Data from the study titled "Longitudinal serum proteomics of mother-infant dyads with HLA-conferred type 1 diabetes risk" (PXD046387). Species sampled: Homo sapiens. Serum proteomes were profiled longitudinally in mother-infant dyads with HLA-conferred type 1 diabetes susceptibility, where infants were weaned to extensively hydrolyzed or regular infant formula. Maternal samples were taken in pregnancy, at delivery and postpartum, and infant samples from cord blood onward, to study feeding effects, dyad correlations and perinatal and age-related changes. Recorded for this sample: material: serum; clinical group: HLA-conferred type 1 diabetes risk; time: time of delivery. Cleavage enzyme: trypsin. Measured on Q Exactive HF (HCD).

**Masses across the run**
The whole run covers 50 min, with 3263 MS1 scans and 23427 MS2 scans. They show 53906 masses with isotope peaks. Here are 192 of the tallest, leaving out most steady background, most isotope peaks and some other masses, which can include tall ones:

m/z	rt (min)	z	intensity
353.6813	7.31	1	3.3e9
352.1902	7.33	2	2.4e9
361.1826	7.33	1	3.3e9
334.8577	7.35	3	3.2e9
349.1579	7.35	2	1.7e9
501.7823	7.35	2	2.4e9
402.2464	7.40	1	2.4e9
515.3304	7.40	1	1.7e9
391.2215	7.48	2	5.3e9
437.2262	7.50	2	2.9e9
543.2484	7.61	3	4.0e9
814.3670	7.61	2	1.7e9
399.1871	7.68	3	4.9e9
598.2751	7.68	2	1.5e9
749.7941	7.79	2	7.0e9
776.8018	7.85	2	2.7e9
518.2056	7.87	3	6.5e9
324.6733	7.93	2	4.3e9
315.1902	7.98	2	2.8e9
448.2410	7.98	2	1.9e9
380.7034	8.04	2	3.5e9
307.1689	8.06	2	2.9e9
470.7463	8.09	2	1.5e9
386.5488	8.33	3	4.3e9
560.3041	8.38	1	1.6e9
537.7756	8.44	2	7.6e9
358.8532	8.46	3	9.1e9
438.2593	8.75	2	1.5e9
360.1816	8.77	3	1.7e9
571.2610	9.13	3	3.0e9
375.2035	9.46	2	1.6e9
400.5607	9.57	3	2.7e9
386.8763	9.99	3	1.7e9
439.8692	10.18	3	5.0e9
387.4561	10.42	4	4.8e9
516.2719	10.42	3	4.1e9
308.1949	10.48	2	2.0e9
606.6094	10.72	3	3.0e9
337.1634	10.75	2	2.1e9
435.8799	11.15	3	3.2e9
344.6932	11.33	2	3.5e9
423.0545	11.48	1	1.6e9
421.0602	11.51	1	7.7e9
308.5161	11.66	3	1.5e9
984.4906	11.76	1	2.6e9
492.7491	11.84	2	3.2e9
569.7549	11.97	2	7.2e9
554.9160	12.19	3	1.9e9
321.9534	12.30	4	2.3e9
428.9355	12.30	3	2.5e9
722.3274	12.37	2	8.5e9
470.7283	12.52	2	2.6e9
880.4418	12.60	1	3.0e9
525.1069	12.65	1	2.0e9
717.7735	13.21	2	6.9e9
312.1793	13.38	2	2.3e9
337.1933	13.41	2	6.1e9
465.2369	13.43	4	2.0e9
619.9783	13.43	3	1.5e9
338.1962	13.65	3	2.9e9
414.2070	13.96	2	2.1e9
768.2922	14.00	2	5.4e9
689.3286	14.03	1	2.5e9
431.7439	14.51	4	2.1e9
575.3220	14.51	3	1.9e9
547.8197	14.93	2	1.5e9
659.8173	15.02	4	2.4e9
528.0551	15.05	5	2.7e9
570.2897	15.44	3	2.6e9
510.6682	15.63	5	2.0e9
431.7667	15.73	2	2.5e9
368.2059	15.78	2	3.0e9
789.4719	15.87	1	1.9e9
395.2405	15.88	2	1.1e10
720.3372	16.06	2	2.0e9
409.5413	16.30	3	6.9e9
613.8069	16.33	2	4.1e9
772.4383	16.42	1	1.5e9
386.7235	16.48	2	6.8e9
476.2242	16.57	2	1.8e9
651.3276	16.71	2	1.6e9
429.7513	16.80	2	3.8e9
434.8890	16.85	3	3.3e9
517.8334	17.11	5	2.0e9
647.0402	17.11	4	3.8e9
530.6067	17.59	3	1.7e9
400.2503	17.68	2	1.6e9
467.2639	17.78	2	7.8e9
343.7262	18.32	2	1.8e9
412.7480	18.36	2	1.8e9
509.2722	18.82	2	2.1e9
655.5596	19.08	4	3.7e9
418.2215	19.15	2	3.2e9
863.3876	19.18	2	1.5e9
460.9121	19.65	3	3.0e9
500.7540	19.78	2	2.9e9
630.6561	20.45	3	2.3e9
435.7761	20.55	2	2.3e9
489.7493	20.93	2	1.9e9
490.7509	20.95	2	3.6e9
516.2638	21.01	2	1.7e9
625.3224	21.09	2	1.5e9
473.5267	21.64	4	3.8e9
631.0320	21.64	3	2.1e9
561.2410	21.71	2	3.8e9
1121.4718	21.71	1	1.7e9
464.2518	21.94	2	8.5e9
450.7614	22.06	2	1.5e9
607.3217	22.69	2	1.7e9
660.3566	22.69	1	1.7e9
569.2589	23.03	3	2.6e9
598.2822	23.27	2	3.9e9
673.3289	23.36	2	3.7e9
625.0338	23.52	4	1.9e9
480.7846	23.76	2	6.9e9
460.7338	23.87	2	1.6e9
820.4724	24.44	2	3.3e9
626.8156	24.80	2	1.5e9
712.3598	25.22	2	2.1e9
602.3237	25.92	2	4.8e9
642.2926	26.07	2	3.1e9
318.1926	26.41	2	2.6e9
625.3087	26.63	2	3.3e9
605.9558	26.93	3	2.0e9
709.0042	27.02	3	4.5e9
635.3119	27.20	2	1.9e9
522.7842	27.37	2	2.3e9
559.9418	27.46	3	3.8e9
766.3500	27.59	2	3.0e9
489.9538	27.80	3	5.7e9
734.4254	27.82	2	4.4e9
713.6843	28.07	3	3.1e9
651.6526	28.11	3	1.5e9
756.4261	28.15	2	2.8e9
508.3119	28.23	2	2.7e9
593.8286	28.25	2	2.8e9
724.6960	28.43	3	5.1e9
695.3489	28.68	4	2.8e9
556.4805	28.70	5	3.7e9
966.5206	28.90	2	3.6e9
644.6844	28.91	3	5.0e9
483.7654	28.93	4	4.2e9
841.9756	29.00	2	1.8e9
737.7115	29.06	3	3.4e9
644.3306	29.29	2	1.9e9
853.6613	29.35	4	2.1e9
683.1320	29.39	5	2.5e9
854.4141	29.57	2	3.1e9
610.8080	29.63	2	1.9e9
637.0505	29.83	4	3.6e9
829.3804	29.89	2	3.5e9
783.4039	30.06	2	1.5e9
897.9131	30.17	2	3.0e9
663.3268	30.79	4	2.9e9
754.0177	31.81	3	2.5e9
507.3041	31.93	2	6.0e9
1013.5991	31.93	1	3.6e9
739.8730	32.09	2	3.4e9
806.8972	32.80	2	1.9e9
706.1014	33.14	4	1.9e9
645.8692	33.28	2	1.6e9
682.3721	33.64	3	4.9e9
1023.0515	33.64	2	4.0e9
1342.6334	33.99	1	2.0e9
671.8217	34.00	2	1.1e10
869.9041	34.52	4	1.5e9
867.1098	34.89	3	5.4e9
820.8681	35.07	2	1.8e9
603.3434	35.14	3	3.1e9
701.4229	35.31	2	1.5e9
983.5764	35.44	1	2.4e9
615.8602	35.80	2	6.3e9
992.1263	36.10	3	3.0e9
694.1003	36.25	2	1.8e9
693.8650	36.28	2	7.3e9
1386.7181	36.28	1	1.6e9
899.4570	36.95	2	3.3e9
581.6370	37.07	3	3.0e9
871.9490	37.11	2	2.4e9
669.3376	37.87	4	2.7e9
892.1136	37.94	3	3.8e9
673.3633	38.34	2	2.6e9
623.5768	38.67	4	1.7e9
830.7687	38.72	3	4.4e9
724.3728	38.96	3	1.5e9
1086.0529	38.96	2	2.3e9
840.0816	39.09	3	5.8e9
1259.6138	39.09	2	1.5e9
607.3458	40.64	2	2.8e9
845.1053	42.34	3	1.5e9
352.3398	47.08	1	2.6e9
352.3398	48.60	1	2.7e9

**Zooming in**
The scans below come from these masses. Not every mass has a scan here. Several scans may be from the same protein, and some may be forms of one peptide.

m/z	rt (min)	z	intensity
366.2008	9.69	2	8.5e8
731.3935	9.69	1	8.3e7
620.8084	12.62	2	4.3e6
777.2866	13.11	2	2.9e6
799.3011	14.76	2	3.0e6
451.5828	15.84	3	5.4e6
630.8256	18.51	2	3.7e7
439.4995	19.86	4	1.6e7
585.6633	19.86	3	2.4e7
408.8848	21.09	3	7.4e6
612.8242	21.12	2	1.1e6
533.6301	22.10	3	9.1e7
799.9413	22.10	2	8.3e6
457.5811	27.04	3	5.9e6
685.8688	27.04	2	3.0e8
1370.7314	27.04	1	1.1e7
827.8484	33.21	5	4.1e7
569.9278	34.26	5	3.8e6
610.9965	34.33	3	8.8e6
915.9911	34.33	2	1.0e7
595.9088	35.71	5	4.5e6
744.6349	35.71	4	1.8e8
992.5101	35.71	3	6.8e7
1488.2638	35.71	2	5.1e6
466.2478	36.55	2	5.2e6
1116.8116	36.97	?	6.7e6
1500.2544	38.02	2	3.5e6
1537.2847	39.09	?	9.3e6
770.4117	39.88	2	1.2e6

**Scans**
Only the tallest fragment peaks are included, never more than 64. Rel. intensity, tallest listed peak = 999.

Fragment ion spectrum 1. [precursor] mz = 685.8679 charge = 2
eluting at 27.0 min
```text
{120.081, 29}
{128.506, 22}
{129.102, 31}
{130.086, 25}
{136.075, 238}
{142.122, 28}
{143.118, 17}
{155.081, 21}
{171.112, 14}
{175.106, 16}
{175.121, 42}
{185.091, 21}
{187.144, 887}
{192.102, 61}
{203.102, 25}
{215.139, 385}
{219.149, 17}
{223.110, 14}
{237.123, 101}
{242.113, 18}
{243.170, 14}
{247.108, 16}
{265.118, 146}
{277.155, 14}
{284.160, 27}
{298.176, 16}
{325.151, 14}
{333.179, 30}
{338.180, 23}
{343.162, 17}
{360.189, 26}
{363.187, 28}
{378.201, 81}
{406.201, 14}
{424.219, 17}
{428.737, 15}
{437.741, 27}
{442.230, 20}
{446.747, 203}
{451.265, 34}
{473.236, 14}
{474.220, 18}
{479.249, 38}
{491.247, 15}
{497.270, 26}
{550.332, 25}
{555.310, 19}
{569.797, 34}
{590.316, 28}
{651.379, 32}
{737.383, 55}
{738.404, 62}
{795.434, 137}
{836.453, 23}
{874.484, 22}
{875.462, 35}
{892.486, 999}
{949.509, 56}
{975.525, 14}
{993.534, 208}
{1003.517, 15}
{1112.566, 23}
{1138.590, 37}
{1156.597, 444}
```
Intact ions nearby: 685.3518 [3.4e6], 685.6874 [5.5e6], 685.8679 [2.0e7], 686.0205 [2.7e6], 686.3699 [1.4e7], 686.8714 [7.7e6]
Leading candidate: TIYTPGSTVLYR (99%)
Matched peaks:
mz,ion
136.075,Imm-Y
155.081,internal-PG
175.121,y1
187.144,a2
215.139,b2
237.123,internal-YT-CO
242.113,internal-PGS
247.108,internal-YT-H2O
265.118,internal-YT
277.155,internal-IY
338.180,y2
343.162,internal-TPGS
360.189,b3-H2O
378.201,b3
437.741,y8-H2O++
442.230,internal-PGSTV
446.747,y8++
451.265,y3
479.249,b4
497.270,y9++
550.332,y4
555.310,internal-PGSTVL
569.797,y10-H2O++
651.379,y5
795.434,y7
875.462,y8-NH3
892.486,y8
975.525,y9-H2O
993.534,y9
1138.590,y10-H2O
1156.597,y10

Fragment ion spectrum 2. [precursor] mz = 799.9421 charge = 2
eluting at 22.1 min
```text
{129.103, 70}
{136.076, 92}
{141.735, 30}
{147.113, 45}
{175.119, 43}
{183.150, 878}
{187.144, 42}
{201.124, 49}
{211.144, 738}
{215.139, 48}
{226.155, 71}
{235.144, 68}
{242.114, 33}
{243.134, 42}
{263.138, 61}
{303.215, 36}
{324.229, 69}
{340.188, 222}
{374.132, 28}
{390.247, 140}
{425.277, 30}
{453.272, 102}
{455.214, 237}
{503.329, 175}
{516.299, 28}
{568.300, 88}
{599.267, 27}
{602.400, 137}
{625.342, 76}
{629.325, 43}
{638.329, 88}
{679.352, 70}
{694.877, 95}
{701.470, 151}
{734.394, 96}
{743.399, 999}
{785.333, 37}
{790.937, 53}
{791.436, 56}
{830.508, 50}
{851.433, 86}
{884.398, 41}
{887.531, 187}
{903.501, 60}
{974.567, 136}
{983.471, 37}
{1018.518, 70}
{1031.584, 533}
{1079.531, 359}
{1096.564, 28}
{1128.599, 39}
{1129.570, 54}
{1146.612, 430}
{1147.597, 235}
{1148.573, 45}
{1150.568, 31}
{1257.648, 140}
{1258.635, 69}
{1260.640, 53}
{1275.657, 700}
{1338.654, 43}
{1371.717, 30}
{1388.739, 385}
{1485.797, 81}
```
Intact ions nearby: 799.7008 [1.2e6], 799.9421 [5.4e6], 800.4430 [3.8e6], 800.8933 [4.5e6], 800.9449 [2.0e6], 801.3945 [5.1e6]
Leading candidate: IPIEDGSGEVVLSRK (99%)
Matched peaks:
mz,ion
129.103,y1-H2O
147.113,y1
183.150,a2
201.124,internal-LS
211.144,b2
215.139,internal-IE-CO
243.134,internal-IE
303.215,y2
324.229,b3
340.188,internal-PIE
390.247,y3
425.277,a4
453.272,b4
455.214,internal-PIED
503.329,y4
516.299,y10++
568.300,b5
599.267,internal-PIEDGS
602.400,y5
629.325,y12-H2O++
638.329,y12++
694.877,y13++
701.470,y6
734.394,y14-H2O++
743.399,y14++
790.937,precursor-H2O++
791.436,precursor-NH3++
830.508,y7
887.531,y8
974.567,y9
1031.584,y10
1096.564,b11
1128.599,y11-H2O
1146.612,y11
1257.648,y12-H2O
1258.635,y12-NH3
1275.657,y12
1371.717,y13-NH3
1388.739,y13
1485.797,y14
Probably co-isolated: YVTSAPMPEPQAPGR/2 at m/z 800.89, with y1 175.119, b2 263.138, y6 625.342, y10 1079.531, y11 1150.568, y13 1338.654

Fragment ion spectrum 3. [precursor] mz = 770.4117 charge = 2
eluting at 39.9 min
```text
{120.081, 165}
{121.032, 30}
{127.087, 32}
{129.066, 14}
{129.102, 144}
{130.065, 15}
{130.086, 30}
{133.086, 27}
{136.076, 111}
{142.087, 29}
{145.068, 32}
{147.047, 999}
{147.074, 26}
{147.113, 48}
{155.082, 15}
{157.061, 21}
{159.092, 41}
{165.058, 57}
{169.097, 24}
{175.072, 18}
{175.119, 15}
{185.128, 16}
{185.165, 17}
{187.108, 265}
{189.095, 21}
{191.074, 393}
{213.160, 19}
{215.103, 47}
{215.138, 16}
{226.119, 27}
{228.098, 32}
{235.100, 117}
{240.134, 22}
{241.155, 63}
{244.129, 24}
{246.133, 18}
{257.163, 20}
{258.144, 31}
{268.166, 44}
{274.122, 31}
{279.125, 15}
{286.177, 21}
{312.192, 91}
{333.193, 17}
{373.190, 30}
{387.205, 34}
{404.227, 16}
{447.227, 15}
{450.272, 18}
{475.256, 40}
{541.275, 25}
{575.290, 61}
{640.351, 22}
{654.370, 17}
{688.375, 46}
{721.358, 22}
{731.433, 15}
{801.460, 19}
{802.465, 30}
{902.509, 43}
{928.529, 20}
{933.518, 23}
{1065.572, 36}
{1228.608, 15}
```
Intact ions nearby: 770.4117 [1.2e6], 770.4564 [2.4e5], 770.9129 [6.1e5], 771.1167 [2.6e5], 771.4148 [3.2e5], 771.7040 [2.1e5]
Leading candidate: (fo)-LVAYYTLIGASGQR (90%)
Matched peaks:
mz,ion
136.076,Imm-Y
142.087,b1
175.119,y1
213.160,a2
241.155,b2
312.192,b3
447.227,y4
475.256,b4
575.290,y6
688.375,y7
721.358,b6-H2O
801.460,y8
902.509,y9
1065.572,y10

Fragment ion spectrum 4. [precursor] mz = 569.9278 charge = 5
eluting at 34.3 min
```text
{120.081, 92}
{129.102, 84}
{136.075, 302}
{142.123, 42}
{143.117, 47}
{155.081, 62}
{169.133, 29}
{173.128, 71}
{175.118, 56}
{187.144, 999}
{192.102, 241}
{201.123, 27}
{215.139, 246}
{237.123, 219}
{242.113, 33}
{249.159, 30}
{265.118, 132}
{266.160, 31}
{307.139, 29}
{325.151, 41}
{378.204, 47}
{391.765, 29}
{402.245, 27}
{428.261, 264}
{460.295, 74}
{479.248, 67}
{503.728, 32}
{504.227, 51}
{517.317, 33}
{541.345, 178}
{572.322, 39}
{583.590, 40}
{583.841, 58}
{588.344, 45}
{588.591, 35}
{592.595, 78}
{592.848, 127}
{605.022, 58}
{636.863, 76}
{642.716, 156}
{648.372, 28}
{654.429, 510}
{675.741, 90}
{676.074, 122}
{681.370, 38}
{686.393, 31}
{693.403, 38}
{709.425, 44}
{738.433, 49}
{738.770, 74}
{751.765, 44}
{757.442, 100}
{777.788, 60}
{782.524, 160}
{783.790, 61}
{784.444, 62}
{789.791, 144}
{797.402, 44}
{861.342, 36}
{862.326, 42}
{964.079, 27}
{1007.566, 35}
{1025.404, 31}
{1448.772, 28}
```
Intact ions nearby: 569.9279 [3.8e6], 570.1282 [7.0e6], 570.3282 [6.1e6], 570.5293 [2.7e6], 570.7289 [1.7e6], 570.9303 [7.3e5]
Relative to scan 1, this peptide measures about 1474.88 Da heavier. Recurring here: that scan's b2, b3, b4 and y1.
Leading candidate: TIYTPGSTVLYRIFTVNHKLLPVGR (99%)
Matched peaks:
mz,ion
120.081,Imm-F
136.075,Imm-Y
155.081,internal-PG
173.128,internal-TV-CO
175.118,y1
187.144,a2
201.123,internal-TV
215.139,b2
237.123,internal-YT-CO
242.113,internal-PGS
265.118,internal-YT
266.160,internal-HK
378.204,b3
391.765,y7++
428.261,y4
460.295,y8++
479.248,b4
517.317,y9++
541.345,y5
605.022,y15+++
642.716,y16+++
654.429,y6
675.741,y17+++
676.074,y17+++ M+1
709.425,y18+++
738.433,y19+++
738.770,y19+++ M+1
757.442,y20+++
782.524,y7
789.791,y21+++
1448.772,b13-NH3

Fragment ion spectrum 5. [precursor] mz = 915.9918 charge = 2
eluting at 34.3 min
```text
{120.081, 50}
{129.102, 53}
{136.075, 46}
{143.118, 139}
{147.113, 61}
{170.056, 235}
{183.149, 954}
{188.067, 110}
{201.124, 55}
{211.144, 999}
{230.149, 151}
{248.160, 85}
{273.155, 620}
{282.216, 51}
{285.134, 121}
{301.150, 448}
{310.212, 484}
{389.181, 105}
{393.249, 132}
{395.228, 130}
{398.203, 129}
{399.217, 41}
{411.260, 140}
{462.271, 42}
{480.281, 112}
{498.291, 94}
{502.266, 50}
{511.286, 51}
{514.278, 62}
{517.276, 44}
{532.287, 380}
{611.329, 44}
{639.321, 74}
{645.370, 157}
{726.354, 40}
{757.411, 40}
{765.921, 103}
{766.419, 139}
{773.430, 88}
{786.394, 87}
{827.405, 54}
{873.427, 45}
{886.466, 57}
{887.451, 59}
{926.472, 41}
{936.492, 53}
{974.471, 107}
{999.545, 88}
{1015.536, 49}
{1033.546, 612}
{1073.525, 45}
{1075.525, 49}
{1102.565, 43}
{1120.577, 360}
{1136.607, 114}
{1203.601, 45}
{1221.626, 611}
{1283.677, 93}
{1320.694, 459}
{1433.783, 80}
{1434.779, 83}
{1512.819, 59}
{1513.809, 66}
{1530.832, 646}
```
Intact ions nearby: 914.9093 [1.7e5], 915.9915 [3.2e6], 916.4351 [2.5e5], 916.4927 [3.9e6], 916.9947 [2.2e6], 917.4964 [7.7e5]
Leading candidate: (carb)-SGIPIVTSPYQIHFTK (90%)
Matched peaks:
mz,ion
120.081,Imm-F
129.102,y1-H2O
136.075,Imm-Y
147.113,y1
170.056,b2-H2O
183.149,internal-IP-CO
188.067,b2
201.124,internal-VT
211.144,internal-IP
230.149,y2-H2O
248.160,y2
273.155,a3
285.134,internal-HF
301.150,b3
310.212,internal-PIV
389.181,internal-PYQ
395.228,y3
398.203,b4
411.260,internal-PIVT
498.291,internal-PIVTS
502.266,internal-PYQI
511.286,b5
514.278,y4-H2O
517.276,y8++
532.287,y4
639.321,internal-PYQIH
645.370,y5
757.411,y13-NH3++
765.921,y13++
766.419,y13++ M+1
773.430,y6
786.394,internal-PYQIHF
936.492,y7
1015.536,y8-H2O
1033.546,y8
1102.565,y9-H2O
1120.577,y9
1221.626,y10
1320.694,y11
1433.783,y12
1434.779,y12 M+1
1512.819,y13-H2O
1513.809,y13-NH3
1530.832,y13

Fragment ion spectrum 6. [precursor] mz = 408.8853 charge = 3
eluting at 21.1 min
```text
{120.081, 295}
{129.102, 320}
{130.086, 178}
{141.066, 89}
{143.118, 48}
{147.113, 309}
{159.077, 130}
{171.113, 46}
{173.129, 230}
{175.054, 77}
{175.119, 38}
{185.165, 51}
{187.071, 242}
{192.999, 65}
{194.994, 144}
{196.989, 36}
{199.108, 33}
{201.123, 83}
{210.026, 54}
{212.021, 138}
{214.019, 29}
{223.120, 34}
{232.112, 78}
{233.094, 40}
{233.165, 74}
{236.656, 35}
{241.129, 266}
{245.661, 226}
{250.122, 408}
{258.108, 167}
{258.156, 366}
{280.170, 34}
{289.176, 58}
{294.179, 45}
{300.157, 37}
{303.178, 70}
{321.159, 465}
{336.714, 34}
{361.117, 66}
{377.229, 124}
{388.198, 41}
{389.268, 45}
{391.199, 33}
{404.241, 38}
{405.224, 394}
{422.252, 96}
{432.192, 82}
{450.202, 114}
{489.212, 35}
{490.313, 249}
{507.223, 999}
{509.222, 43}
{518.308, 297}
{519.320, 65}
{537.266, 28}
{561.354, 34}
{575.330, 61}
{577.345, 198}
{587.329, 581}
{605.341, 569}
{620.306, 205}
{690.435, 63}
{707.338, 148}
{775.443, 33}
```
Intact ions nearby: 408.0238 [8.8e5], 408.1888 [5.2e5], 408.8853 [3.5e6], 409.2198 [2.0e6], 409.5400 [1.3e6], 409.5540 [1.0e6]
Leading candidate: TRFISLGEACK (99%)
Matched peaks:
mz,ion
120.081,Imm-F
129.102,y1-H2O
130.086,y1-NH3
143.118,internal-LG-CO
147.113,y1
159.077,internal-GE-CO
171.113,internal-LG
173.129,internal-IS-CO
175.054,internal-AC
187.071,internal-GE
201.123,internal-IS
232.112,y2-H2O
233.094,y2-NH3
241.129,b2-NH3
250.122,y2
258.108,internal-GEA
258.156,b2
300.157,internal-LGE
321.159,y3
361.117,internal-GEAC
377.229,a3
388.198,b3-NH3
405.224,b3
432.192,y4-H2O
450.202,y4
489.212,y5-H2O
490.313,a4
507.223,y5
518.308,b4
577.345,a5
587.329,b5-H2O
605.341,b5
620.306,y6
707.338,y7
775.443,b7

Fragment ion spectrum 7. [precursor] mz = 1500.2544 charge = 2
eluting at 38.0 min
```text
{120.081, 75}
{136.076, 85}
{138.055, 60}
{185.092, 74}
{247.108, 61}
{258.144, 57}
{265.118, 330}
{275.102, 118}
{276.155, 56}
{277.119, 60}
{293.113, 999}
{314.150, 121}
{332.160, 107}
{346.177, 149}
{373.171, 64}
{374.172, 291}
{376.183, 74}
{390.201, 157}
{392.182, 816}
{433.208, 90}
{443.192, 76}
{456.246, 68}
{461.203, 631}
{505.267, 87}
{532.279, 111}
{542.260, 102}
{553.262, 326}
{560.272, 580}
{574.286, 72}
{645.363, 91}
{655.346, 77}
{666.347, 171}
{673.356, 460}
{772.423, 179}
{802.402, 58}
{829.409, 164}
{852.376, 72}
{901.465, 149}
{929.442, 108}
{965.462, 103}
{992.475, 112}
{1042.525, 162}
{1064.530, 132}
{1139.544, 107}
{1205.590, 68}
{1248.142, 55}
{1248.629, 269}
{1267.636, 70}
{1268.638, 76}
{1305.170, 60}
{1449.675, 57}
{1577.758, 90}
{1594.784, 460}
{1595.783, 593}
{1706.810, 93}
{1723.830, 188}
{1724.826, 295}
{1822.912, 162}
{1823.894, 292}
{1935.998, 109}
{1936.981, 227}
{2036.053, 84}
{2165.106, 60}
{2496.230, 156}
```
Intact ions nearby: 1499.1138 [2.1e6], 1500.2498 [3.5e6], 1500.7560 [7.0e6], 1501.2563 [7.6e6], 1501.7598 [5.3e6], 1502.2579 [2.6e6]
Leading candidate: EYVLPSFEVIVEPTEKFYYIYNEK (99%)
Matched peaks:
mz,ion
120.081,Imm-F
136.076,Imm-Y
185.092,internal-PS
258.144,y2-H2O
265.118,a2
275.102,b2-H2O
276.155,y2
277.119,internal-FE
293.113,b2
314.150,internal-PSF-H2O
332.160,internal-PSF
373.171,y3-NH3
374.172,b3-H2O
390.201,y3
392.182,b3
456.246,internal-PTEK
461.203,internal-PSFE
505.267,b4
553.262,y4
560.272,internal-PSFEV
666.347,y5
673.356,internal-PSFEVI
829.409,y6
965.462,b8
992.475,y7
1064.530,b9
1139.544,y8
1248.142,y20++
1267.636,y9
1268.638,y9 M+1
1577.758,y12-NH3
1594.784,y12
1595.783,y12 M+1
1706.810,y13-NH3
1723.830,y13
1724.826,y13 M+1
1822.912,y14
1935.998,y15

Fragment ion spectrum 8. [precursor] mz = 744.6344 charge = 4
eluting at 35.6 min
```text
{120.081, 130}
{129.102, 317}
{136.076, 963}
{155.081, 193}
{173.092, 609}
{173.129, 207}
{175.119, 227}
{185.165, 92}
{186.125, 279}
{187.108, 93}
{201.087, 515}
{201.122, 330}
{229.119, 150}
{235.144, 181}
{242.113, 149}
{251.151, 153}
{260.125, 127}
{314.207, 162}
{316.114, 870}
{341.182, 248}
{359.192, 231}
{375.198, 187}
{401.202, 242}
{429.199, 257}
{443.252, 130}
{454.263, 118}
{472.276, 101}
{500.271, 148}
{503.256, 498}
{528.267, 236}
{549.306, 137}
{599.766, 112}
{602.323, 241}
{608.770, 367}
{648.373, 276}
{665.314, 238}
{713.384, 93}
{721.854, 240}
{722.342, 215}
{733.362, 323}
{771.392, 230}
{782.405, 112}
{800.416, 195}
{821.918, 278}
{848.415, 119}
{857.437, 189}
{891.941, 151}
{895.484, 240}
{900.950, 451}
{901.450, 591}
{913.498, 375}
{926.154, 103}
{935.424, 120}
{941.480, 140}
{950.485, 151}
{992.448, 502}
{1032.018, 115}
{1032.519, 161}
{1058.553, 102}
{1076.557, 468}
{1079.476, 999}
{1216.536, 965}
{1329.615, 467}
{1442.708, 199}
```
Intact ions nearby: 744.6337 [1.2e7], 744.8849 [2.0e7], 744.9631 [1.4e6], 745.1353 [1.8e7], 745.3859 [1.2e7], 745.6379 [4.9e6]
Leading candidate: AEDLVGKSLYVSATVILHSGSDMVQAER (99%)
Matched peaks:
mz,ion
136.076,Imm-Y
173.092,a2
173.129,internal-SL-CO
175.119,y1
186.125,internal-GK
187.108,internal-VS
201.087,b2
201.122,internal-SL
229.119,internal-DL
242.113,internal-SAT-H2O
251.151,internal-LH
260.125,internal-SAT
314.207,internal-TVI
316.114,b3
359.192,internal-VSAT
375.198,y3
401.202,a4
429.199,b4
500.271,a5
503.256,y4
528.267,b5
599.766,y11-H2O++
602.323,y5
608.770,y11++
665.314,y12++
713.384,b7
721.854,y13++
733.362,y6
771.392,y14++
782.405,b8-H2O
800.416,b8
821.918,y15++
857.437,y16++
891.941,y17-H2O++
895.484,b9-H2O
900.950,y17++
901.450,y17++ M+1
913.498,b9
935.424,y8
941.480,y18-H2O++
950.485,y18++
992.448,y9
1032.018,y19++
1032.519,y19++ M+1
1058.553,b10-H2O
1076.557,b10
1079.476,y10
1216.536,y11
1329.615,y12
1442.708,y13

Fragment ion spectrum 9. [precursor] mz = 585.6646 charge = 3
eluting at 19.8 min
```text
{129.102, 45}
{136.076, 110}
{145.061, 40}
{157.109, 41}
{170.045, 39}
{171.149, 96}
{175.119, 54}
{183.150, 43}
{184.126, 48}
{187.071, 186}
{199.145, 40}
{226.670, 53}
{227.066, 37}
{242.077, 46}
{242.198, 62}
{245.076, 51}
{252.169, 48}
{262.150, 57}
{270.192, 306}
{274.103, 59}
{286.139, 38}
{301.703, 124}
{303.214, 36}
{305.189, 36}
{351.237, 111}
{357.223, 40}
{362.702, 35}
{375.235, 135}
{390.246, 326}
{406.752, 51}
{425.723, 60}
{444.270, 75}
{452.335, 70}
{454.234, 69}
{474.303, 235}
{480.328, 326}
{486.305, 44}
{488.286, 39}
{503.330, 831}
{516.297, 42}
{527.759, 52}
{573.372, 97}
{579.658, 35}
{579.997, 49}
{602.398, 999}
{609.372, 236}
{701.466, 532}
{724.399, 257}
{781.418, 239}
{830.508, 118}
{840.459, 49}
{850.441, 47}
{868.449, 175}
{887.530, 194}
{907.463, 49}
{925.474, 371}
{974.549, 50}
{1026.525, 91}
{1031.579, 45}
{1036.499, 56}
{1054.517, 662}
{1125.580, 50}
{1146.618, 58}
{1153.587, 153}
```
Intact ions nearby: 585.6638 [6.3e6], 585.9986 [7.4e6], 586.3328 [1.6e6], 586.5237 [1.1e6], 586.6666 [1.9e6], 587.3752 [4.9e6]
Compared with scan 2, the neutral mass is about 156.10 Da heavier. Shared peaks include that scan's y4, y5, y6, y7, y8, y10, y10++ and y11. Shifted by that mass: scan 2's b3 to 480.328 (b4 here), b4 to 609.372 (b5 here), b5 to 724.399 (b6 here).
Leading candidate: RIPIEDGSGEVVLSRK (99%)
Matched peaks:
mz,ion
129.102,y1-H2O
145.061,internal-GS
171.149,internal-VV-CO
175.119,b3-H2O++
184.126,b3++
187.071,internal-GE
199.145,internal-VV
227.066,internal-ED-H2O
242.198,a2
245.076,internal-ED
252.169,y4++
270.192,b2
274.103,internal-SGE
286.139,internal-GEV
301.703,y5++
303.214,y2
305.189,b5++
351.237,y6++
357.223,internal-LSR
362.702,b6++
390.246,y3
406.752,y7-H2O++
425.723,b8-H2O++
444.270,y8++
452.335,a4
454.234,b9-H2O++
480.328,b4
486.305,y4-NH3
503.330,y4
516.297,y10++
527.759,b10++
579.658,precursor-H2O+++
579.997,precursor-H2O+++ M+1
602.398,y5
609.372,b5
701.466,y6
724.399,b6
781.418,b7
830.508,y7
840.459,a8
850.441,b8-H2O
868.449,b8
887.530,y8
907.463,b9-H2O
925.474,b9
1026.525,a10
1031.579,y10
1036.499,b10-H2O
1054.517,b10
1146.618,y11
1153.587,b11

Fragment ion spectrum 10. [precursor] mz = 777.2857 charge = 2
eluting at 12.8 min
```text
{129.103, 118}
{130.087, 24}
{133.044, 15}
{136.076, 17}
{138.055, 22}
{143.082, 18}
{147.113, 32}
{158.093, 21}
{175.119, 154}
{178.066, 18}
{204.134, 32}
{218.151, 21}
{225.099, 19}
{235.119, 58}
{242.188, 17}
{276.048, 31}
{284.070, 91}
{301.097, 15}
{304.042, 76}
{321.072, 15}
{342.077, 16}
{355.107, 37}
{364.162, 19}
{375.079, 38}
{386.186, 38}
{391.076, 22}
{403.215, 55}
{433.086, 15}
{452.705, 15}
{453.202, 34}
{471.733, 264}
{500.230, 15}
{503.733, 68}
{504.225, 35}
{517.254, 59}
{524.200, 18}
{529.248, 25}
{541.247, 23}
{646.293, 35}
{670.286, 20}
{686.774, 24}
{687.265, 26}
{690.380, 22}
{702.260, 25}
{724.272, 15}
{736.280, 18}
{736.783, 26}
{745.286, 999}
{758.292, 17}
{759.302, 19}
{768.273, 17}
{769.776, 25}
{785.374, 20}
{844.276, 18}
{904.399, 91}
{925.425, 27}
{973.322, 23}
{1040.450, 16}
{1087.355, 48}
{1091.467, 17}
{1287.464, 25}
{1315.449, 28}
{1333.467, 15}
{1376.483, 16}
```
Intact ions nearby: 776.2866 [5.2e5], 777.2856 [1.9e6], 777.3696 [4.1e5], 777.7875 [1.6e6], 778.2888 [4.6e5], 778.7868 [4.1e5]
Leading candidate: C(pyrocam)C(cam)EDGM(ox)RENPMR (90%)
Matched peaks:
mz,ion
133.044,Imm-C(cam)
158.093,y1-NH3
175.119,y1
276.048,a2
304.042,b2
386.186,y3-NH3
403.215,y3
433.086,b3
471.733,y8-CH4SO++
500.230,y4-NH3
503.733,y8++
517.254,y4
646.293,y5
745.286,precursor-CH4SO++
768.273,precursor-H2O++
785.374,y6-NH3
844.276,b7-CH4SO
973.322,b8-CH4SO
1087.355,b9-CH4SO
1315.449,b11-CH4SO

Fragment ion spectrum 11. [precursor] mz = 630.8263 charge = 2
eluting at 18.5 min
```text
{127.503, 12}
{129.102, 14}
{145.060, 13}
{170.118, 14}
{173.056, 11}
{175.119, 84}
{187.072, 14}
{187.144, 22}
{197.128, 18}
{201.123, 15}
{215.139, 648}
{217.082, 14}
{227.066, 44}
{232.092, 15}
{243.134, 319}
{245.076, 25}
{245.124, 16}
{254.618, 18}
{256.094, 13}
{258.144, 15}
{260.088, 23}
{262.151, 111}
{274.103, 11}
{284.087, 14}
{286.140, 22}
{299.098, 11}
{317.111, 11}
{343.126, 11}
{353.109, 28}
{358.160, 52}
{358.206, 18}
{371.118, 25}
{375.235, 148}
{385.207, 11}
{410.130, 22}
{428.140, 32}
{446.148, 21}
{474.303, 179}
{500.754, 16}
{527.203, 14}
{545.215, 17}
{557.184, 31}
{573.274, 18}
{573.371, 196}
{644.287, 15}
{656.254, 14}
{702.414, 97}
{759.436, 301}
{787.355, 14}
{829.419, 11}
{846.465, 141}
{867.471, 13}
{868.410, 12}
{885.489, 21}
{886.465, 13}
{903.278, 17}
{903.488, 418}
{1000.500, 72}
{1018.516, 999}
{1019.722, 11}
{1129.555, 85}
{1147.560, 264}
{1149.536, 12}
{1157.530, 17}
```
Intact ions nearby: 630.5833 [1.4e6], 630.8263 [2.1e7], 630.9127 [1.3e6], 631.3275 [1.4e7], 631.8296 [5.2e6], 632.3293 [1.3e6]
Leading candidate: IEDGSGEVVLSR (99%)
Matched peaks:
mz,ion
145.060,internal-GS
173.056,internal-DG
175.119,y1
187.072,internal-GE
201.123,internal-LS
215.139,a2
217.082,internal-ED-CO
227.066,internal-ED-H2O
243.134,b2
245.076,internal-ED
245.124,y2-NH3
256.094,internal-SGE-H2O
260.088,internal-DGS
262.151,y2
274.103,internal-SGE
286.140,internal-GEV
317.111,internal-DGSG
358.160,b3
358.206,y3-NH3
375.235,y3
385.207,internal-GEVV
474.303,y4
500.754,y10-H2O++
573.371,y5
702.414,y6
759.436,y7
846.465,y8
868.410,b9-H2O
886.465,y9-NH3
903.488,y9
1000.500,y10-H2O
1018.516,y10
1129.555,y11-H2O
1147.560,y11

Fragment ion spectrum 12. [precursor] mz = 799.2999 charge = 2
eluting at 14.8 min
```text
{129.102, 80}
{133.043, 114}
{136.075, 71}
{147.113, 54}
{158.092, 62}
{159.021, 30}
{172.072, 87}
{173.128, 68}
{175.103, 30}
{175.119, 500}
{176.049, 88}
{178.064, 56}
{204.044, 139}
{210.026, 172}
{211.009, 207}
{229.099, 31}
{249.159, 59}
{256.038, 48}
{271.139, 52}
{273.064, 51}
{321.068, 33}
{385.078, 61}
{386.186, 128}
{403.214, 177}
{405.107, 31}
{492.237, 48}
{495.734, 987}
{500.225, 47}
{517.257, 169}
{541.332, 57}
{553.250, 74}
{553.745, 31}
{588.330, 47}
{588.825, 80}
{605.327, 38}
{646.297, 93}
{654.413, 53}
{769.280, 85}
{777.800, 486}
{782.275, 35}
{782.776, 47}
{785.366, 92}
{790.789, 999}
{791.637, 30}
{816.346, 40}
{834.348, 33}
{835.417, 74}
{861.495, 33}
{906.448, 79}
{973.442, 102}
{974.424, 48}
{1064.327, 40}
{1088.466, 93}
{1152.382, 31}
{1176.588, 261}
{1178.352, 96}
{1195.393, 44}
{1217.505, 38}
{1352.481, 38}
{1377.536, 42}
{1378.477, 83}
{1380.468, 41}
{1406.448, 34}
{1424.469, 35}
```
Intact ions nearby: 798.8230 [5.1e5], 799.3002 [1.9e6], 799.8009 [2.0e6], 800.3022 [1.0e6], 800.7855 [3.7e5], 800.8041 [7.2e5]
Relative to scan 10, the neutral mass is about 44.03 Da heavier. Shared peaks include scan 10's y1, y3, y4 and y5.
Leading candidate: (carb)-C(cam)C(cam)EDGMRENPMR (90%)
Matched peaks:
mz,ion
133.043,Imm-C(cam)
158.092,y1-NH3
175.119,y1
176.049,a1
204.044,b1
229.099,internal-PM
386.186,y3-NH3
403.214,y3
405.107,internal-C(cam)ED
495.734,y8++
500.225,y4-NH3
517.257,y4
553.250,y9++
646.297,y5
785.366,y6-NH3
790.789,precursor-NH3++
973.442,y8-NH3
1064.327,b8-NH3
1088.466,y9-NH3
1195.393,b9
1217.505,y10-NH3
1377.536,y11-NH3
1406.448,b11-NH3

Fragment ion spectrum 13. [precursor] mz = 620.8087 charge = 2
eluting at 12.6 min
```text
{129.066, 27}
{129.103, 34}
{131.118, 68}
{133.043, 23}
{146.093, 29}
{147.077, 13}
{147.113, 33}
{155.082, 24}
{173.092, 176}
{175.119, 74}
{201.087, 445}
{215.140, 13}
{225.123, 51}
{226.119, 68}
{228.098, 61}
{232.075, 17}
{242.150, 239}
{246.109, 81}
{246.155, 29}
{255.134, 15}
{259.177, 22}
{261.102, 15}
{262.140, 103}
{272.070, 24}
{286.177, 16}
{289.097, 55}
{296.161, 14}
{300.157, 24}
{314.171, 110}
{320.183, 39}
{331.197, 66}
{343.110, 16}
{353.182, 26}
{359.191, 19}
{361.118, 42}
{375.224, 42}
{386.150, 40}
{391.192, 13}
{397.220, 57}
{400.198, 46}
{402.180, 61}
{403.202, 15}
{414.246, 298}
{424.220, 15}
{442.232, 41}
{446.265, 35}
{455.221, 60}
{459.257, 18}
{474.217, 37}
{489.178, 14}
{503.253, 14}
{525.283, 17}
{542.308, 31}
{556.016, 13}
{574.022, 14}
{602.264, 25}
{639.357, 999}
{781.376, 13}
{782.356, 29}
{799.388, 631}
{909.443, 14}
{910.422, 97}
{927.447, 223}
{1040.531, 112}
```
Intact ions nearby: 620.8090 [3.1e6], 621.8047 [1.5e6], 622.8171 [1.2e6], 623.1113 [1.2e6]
Leading candidate: AELQC(cam)PQPAAR (99%)
Matched peaks:
mz,ion
133.043,Imm-C(cam)
173.092,a2
175.119,y1
201.087,b2
226.119,internal-PQ
242.150,internal-LQ
246.155,y2
261.102,internal-QC(cam)-CO
286.177,a3
289.097,internal-QC(cam)
296.161,b3-H2O
314.171,b3
320.183,y6++
386.150,internal-QC(cam)P
397.220,y4-NH3
400.198,y7++
402.180,internal-LQC(cam)
414.246,y4
424.220,b4-H2O
442.232,b4
525.283,y5-NH3
542.308,y5
602.264,b5
639.357,y6
782.356,y7-NH3
799.388,y7
910.422,y8-NH3
927.447,y8
1040.531,y9

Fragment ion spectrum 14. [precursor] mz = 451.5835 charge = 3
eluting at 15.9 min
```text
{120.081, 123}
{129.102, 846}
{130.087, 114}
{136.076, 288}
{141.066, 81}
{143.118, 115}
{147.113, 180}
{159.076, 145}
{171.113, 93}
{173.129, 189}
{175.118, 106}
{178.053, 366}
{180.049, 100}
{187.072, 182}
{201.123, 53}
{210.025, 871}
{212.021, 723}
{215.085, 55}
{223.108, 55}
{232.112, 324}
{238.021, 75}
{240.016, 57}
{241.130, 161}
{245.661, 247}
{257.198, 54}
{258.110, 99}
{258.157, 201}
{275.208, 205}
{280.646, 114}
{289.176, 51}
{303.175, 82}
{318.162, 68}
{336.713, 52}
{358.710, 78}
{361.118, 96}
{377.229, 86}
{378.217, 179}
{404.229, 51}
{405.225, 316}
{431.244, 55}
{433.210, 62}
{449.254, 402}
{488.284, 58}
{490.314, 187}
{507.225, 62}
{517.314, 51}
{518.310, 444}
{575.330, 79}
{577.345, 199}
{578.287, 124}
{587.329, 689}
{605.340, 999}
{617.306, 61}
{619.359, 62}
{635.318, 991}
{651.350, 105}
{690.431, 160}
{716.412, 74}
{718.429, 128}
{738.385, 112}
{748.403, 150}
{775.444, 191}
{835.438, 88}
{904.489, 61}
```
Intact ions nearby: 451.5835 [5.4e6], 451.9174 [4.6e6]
Compared with scan 6, the neutral mass is about 128.09 Da heavier. Shared peaks include scan 6's b2, b3, b4, b5, b7 and y1. Moved by the same mass: that scan's y2 to 378.217 (y3 here), y3 to 449.254 (y4 here), y5 to 635.318 (y6 here), y6 to 748.403 (y7 here), y7 to 835.438 (y8 here).
Leading candidate: TRFISLGEACKK (99%)
Matched peaks:
mz,ion
120.081,Imm-F
129.102,y1-H2O
130.087,y1-NH3
143.118,internal-LG-CO
147.113,y1
159.076,internal-GE-CO
171.113,internal-LG
173.129,internal-IS-CO
187.072,internal-GE
201.123,internal-IS
232.112,internal-CK
241.130,b2-NH3
257.198,y2-H2O
258.110,internal-GEA
258.157,b2
275.208,y2
280.646,y5-H2O++
303.175,b5++
318.162,y6++
361.118,internal-GEAC
377.229,a3
378.217,y3
405.225,b3
431.244,y4-H2O
449.254,y4
490.314,a4
518.310,b4
577.345,a5
587.329,b5-H2O
605.340,b5
617.306,y6-H2O
635.318,y6
690.431,a6
718.429,b6
748.403,y7
775.444,b7
835.438,y8
904.489,b8

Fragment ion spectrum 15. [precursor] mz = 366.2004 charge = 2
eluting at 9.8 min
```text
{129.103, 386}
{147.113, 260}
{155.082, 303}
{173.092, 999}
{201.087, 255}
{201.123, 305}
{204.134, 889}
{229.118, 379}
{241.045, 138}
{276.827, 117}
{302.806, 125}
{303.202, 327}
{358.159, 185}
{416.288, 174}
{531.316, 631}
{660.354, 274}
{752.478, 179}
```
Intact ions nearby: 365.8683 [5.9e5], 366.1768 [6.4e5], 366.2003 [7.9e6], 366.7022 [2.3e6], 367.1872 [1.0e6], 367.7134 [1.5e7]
Leading candidate: AEDLVGK (99%)
Matched peaks:
mz,ion
129.103,y1-H2O
147.113,y1
173.092,a2
201.087,b2
201.123,internal-DL-CO
204.134,y2
229.118,internal-DL
303.202,y3
358.159,internal-EDL
416.288,y4
531.316,y5
660.354,y6

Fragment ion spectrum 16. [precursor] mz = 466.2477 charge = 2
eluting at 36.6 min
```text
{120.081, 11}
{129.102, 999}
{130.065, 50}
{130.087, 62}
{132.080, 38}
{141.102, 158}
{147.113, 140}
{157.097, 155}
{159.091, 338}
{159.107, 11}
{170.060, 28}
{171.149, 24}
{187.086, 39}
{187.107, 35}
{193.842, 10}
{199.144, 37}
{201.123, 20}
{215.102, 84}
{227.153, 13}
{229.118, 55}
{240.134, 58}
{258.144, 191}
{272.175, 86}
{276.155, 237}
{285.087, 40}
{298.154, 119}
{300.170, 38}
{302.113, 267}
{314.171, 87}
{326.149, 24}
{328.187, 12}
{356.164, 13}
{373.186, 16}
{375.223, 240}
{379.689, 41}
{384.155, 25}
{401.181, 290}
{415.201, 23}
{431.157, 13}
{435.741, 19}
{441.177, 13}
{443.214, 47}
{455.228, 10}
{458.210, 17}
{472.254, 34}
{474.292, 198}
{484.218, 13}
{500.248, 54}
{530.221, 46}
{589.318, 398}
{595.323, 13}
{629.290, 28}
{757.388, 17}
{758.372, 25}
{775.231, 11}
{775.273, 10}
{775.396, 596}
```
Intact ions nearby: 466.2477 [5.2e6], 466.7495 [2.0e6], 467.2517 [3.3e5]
Leading candidate: (carb)-IWDVVEK (80%)
Matched peaks:
mz,ion
129.102,a1
130.087,y1-NH3
147.113,y1
157.097,b1
159.091,Imm-W
171.149,internal-VV-CO
187.107,internal-DV-CO
199.144,internal-VV
201.123,internal-VE-CO
215.102,internal-DV
229.118,internal-VE
258.144,y2-H2O
276.155,y2
302.113,internal-WD
314.171,internal-DVV
328.187,internal-VVE
375.223,y3
379.689,y6-NH3++
401.181,internal-WDV
443.214,internal-DVVE
474.292,y4
500.248,internal-WDVV
589.318,y5
757.388,y6-H2O
758.372,y6-NH3
775.396,y6

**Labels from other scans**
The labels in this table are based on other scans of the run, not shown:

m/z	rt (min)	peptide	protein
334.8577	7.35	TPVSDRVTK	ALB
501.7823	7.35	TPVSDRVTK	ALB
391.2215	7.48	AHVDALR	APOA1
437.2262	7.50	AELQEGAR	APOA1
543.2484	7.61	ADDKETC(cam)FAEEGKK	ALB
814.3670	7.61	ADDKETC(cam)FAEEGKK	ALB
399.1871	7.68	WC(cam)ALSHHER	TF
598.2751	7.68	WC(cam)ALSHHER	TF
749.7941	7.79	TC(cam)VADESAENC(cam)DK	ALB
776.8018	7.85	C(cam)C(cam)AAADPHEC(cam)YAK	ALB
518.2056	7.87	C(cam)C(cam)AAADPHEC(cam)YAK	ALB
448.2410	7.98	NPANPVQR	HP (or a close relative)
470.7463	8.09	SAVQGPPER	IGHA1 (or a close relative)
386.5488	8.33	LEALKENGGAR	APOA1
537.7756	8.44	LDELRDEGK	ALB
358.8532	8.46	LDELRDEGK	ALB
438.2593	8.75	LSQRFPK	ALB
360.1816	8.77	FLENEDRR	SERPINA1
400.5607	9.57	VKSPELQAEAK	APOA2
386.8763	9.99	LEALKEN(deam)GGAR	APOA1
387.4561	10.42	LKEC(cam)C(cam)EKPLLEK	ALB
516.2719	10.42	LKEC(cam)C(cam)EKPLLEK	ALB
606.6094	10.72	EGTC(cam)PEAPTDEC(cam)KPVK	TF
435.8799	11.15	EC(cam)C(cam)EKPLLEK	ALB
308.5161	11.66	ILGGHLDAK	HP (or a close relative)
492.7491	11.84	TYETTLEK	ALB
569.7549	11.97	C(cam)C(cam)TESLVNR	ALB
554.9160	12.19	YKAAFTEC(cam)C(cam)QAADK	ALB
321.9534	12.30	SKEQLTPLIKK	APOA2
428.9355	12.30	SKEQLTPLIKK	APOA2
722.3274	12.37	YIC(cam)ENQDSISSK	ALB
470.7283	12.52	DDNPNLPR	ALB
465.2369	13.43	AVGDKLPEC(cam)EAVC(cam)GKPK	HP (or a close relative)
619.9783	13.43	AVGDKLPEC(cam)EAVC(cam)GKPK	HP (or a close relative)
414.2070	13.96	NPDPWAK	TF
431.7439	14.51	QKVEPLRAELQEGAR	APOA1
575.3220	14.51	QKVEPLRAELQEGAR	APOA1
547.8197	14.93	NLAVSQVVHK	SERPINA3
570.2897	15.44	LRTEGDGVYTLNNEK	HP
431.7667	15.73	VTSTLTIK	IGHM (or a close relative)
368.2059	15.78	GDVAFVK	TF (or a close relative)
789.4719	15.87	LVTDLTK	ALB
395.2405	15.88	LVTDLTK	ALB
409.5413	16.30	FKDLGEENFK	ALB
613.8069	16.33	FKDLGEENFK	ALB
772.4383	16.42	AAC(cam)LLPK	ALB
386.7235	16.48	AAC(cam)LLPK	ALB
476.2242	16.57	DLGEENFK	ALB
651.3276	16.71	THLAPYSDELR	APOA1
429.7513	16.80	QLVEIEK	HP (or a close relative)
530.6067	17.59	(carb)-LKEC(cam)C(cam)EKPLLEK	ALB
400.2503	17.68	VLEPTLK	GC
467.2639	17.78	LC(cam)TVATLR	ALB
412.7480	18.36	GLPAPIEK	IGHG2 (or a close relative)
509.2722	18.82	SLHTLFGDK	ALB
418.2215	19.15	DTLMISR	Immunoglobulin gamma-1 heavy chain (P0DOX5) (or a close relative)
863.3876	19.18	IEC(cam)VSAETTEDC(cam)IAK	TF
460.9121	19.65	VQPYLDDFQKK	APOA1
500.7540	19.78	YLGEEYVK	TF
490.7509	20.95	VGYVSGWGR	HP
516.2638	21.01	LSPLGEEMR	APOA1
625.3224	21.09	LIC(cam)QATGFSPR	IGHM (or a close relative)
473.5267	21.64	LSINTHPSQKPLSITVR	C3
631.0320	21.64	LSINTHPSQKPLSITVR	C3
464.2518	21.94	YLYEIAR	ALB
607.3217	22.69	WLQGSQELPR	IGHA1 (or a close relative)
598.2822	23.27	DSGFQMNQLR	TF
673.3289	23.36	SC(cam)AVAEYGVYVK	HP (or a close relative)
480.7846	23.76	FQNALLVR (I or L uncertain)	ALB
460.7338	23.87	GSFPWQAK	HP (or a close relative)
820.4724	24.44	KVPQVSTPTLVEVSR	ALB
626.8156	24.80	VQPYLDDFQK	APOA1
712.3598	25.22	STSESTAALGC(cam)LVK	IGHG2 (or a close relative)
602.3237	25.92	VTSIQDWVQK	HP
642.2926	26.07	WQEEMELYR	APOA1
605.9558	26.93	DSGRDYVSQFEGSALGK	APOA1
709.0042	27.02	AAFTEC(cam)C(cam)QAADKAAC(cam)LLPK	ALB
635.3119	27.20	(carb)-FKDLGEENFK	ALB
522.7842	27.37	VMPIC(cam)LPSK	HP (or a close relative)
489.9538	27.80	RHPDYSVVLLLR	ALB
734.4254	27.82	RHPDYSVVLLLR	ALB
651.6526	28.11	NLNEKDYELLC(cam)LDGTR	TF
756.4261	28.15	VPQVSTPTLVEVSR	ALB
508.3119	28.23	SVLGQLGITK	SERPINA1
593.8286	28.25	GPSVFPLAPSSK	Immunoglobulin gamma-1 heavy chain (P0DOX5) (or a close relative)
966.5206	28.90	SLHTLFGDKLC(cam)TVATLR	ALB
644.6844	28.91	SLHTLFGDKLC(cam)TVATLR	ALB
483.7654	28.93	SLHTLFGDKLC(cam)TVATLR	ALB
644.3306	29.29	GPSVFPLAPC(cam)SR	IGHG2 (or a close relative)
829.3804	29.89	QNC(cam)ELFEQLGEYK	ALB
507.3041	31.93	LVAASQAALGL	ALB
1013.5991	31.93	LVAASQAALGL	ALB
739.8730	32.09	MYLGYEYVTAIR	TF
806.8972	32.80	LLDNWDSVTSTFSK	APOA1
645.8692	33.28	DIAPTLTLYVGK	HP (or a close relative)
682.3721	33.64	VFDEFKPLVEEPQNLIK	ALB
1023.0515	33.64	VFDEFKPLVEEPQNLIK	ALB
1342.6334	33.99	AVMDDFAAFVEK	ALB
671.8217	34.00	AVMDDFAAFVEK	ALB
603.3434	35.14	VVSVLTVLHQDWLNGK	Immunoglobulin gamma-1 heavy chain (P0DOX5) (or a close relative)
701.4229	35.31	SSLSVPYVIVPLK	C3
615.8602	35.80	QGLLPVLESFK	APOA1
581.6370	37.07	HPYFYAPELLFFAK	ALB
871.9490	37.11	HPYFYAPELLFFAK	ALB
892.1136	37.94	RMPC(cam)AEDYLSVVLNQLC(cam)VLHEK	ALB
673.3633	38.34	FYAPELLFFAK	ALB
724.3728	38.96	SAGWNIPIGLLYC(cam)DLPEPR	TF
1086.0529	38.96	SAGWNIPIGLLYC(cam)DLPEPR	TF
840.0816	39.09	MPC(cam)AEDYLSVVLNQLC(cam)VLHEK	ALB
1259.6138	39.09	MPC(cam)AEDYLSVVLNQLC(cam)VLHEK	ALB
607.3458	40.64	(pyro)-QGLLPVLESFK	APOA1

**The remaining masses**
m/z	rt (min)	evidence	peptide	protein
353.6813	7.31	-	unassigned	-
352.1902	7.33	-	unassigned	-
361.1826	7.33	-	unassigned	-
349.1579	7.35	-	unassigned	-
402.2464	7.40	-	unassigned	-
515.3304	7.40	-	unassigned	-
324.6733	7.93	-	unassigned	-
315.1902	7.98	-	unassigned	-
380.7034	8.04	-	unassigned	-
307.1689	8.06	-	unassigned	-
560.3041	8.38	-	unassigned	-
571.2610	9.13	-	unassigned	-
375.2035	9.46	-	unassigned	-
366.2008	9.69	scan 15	AEDLVGK	C3 (or a close relative)
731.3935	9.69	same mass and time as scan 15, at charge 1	AEDLVGK	C3 (or a close relative)
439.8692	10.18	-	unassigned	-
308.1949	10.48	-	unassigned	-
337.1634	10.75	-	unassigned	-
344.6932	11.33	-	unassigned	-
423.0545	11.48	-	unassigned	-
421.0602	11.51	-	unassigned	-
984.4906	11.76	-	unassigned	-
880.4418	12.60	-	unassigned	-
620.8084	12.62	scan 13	AELQC(cam)PQPAAR	C3
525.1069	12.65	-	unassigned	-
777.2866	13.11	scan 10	C(pyrocam)C(cam)EDGM(ox)RENPMR	C3
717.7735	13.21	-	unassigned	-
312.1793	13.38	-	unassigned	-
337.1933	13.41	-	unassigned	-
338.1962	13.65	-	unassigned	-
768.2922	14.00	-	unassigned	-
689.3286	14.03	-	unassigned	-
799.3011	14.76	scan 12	(carb)-C(cam)C(cam)EDGMRENPMR	C3
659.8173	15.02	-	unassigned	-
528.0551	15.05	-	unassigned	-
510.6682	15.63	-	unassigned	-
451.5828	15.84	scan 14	TRFISLGEACKK	C3
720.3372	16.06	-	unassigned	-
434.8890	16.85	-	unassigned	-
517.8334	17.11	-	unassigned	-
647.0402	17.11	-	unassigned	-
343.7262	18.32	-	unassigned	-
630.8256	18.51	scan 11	IEDGSGEVVLSR	C3
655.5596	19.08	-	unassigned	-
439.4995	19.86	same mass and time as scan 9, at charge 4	RIPIEDGSGEVVLSRK	C3
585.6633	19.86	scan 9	RIPIEDGSGEVVLSRK	C3
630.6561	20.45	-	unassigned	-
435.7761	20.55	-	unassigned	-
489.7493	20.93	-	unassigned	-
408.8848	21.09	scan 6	TRFISLGEACK	C3
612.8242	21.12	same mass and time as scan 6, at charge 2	TRFISLGEACK	C3
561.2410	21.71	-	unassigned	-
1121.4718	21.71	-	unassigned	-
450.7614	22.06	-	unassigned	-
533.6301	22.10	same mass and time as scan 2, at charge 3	IPIEDGSGEVVLSRK	C3
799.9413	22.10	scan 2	IPIEDGSGEVVLSRK	C3
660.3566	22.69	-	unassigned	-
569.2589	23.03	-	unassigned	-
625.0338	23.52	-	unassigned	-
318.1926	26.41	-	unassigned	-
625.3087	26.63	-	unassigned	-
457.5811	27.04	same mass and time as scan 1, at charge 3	TIYTPGSTVLYR	C3
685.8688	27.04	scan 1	TIYTPGSTVLYR	C3
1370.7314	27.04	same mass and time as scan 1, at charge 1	TIYTPGSTVLYR	C3
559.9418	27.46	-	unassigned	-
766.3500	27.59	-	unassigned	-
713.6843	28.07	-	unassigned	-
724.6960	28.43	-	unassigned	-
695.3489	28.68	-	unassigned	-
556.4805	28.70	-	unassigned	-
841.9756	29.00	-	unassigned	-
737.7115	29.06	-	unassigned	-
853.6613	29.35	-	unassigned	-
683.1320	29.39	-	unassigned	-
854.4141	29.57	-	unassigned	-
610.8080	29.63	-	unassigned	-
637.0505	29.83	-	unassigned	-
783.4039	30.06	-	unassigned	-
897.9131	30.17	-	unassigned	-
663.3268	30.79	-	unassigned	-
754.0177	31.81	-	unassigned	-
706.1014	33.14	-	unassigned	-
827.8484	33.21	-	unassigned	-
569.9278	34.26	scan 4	TIYTPGSTVLYRIFTVNHKLLPVGR	C3
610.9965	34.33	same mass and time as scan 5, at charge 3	(carb)-SGIPIVTSPYQIHFTK	C3
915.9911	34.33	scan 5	(carb)-SGIPIVTSPYQIHFTK	C3
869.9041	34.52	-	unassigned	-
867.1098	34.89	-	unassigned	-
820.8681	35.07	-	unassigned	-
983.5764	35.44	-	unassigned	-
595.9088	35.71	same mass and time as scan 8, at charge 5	AEDLVGKSLYVSATVILHSGSDMVQAER	C3
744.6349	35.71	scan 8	AEDLVGKSLYVSATVILHSGSDMVQAER	C3
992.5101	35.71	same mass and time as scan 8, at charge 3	AEDLVGKSLYVSATVILHSGSDMVQAER	C3
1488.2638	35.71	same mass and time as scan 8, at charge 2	AEDLVGKSLYVSATVILHSGSDMVQAER	C3
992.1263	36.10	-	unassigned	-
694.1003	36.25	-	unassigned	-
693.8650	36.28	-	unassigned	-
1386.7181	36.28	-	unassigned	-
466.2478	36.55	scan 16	(carb)-IWDVVEK (uncertain)	C3, if the peptide is right
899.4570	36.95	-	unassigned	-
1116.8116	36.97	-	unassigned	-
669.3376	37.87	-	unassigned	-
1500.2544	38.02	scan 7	EYVLPSFEVIVEPTEKFYYIYNEK	C3
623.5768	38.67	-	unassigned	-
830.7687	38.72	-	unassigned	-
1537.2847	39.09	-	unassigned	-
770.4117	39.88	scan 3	(fo)-LVAYYTLIGASGQR	C3
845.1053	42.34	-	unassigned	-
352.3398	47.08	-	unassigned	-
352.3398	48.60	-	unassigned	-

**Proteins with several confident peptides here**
- Scans 1, 2, 3, 4, 5, 6, 7, 8, 9, 10, 11, 12, 13, 14 and 15: 14 peptides of Complement C3 (C3, P01024). These scans cover residues 137-161, 226-249, 290-305, 316-359, 531-544, 658-668, 693-704 and 711-722 of its 1663 residues. 1 of the peptides could also come from a close relative. Scan 16 may belong here too.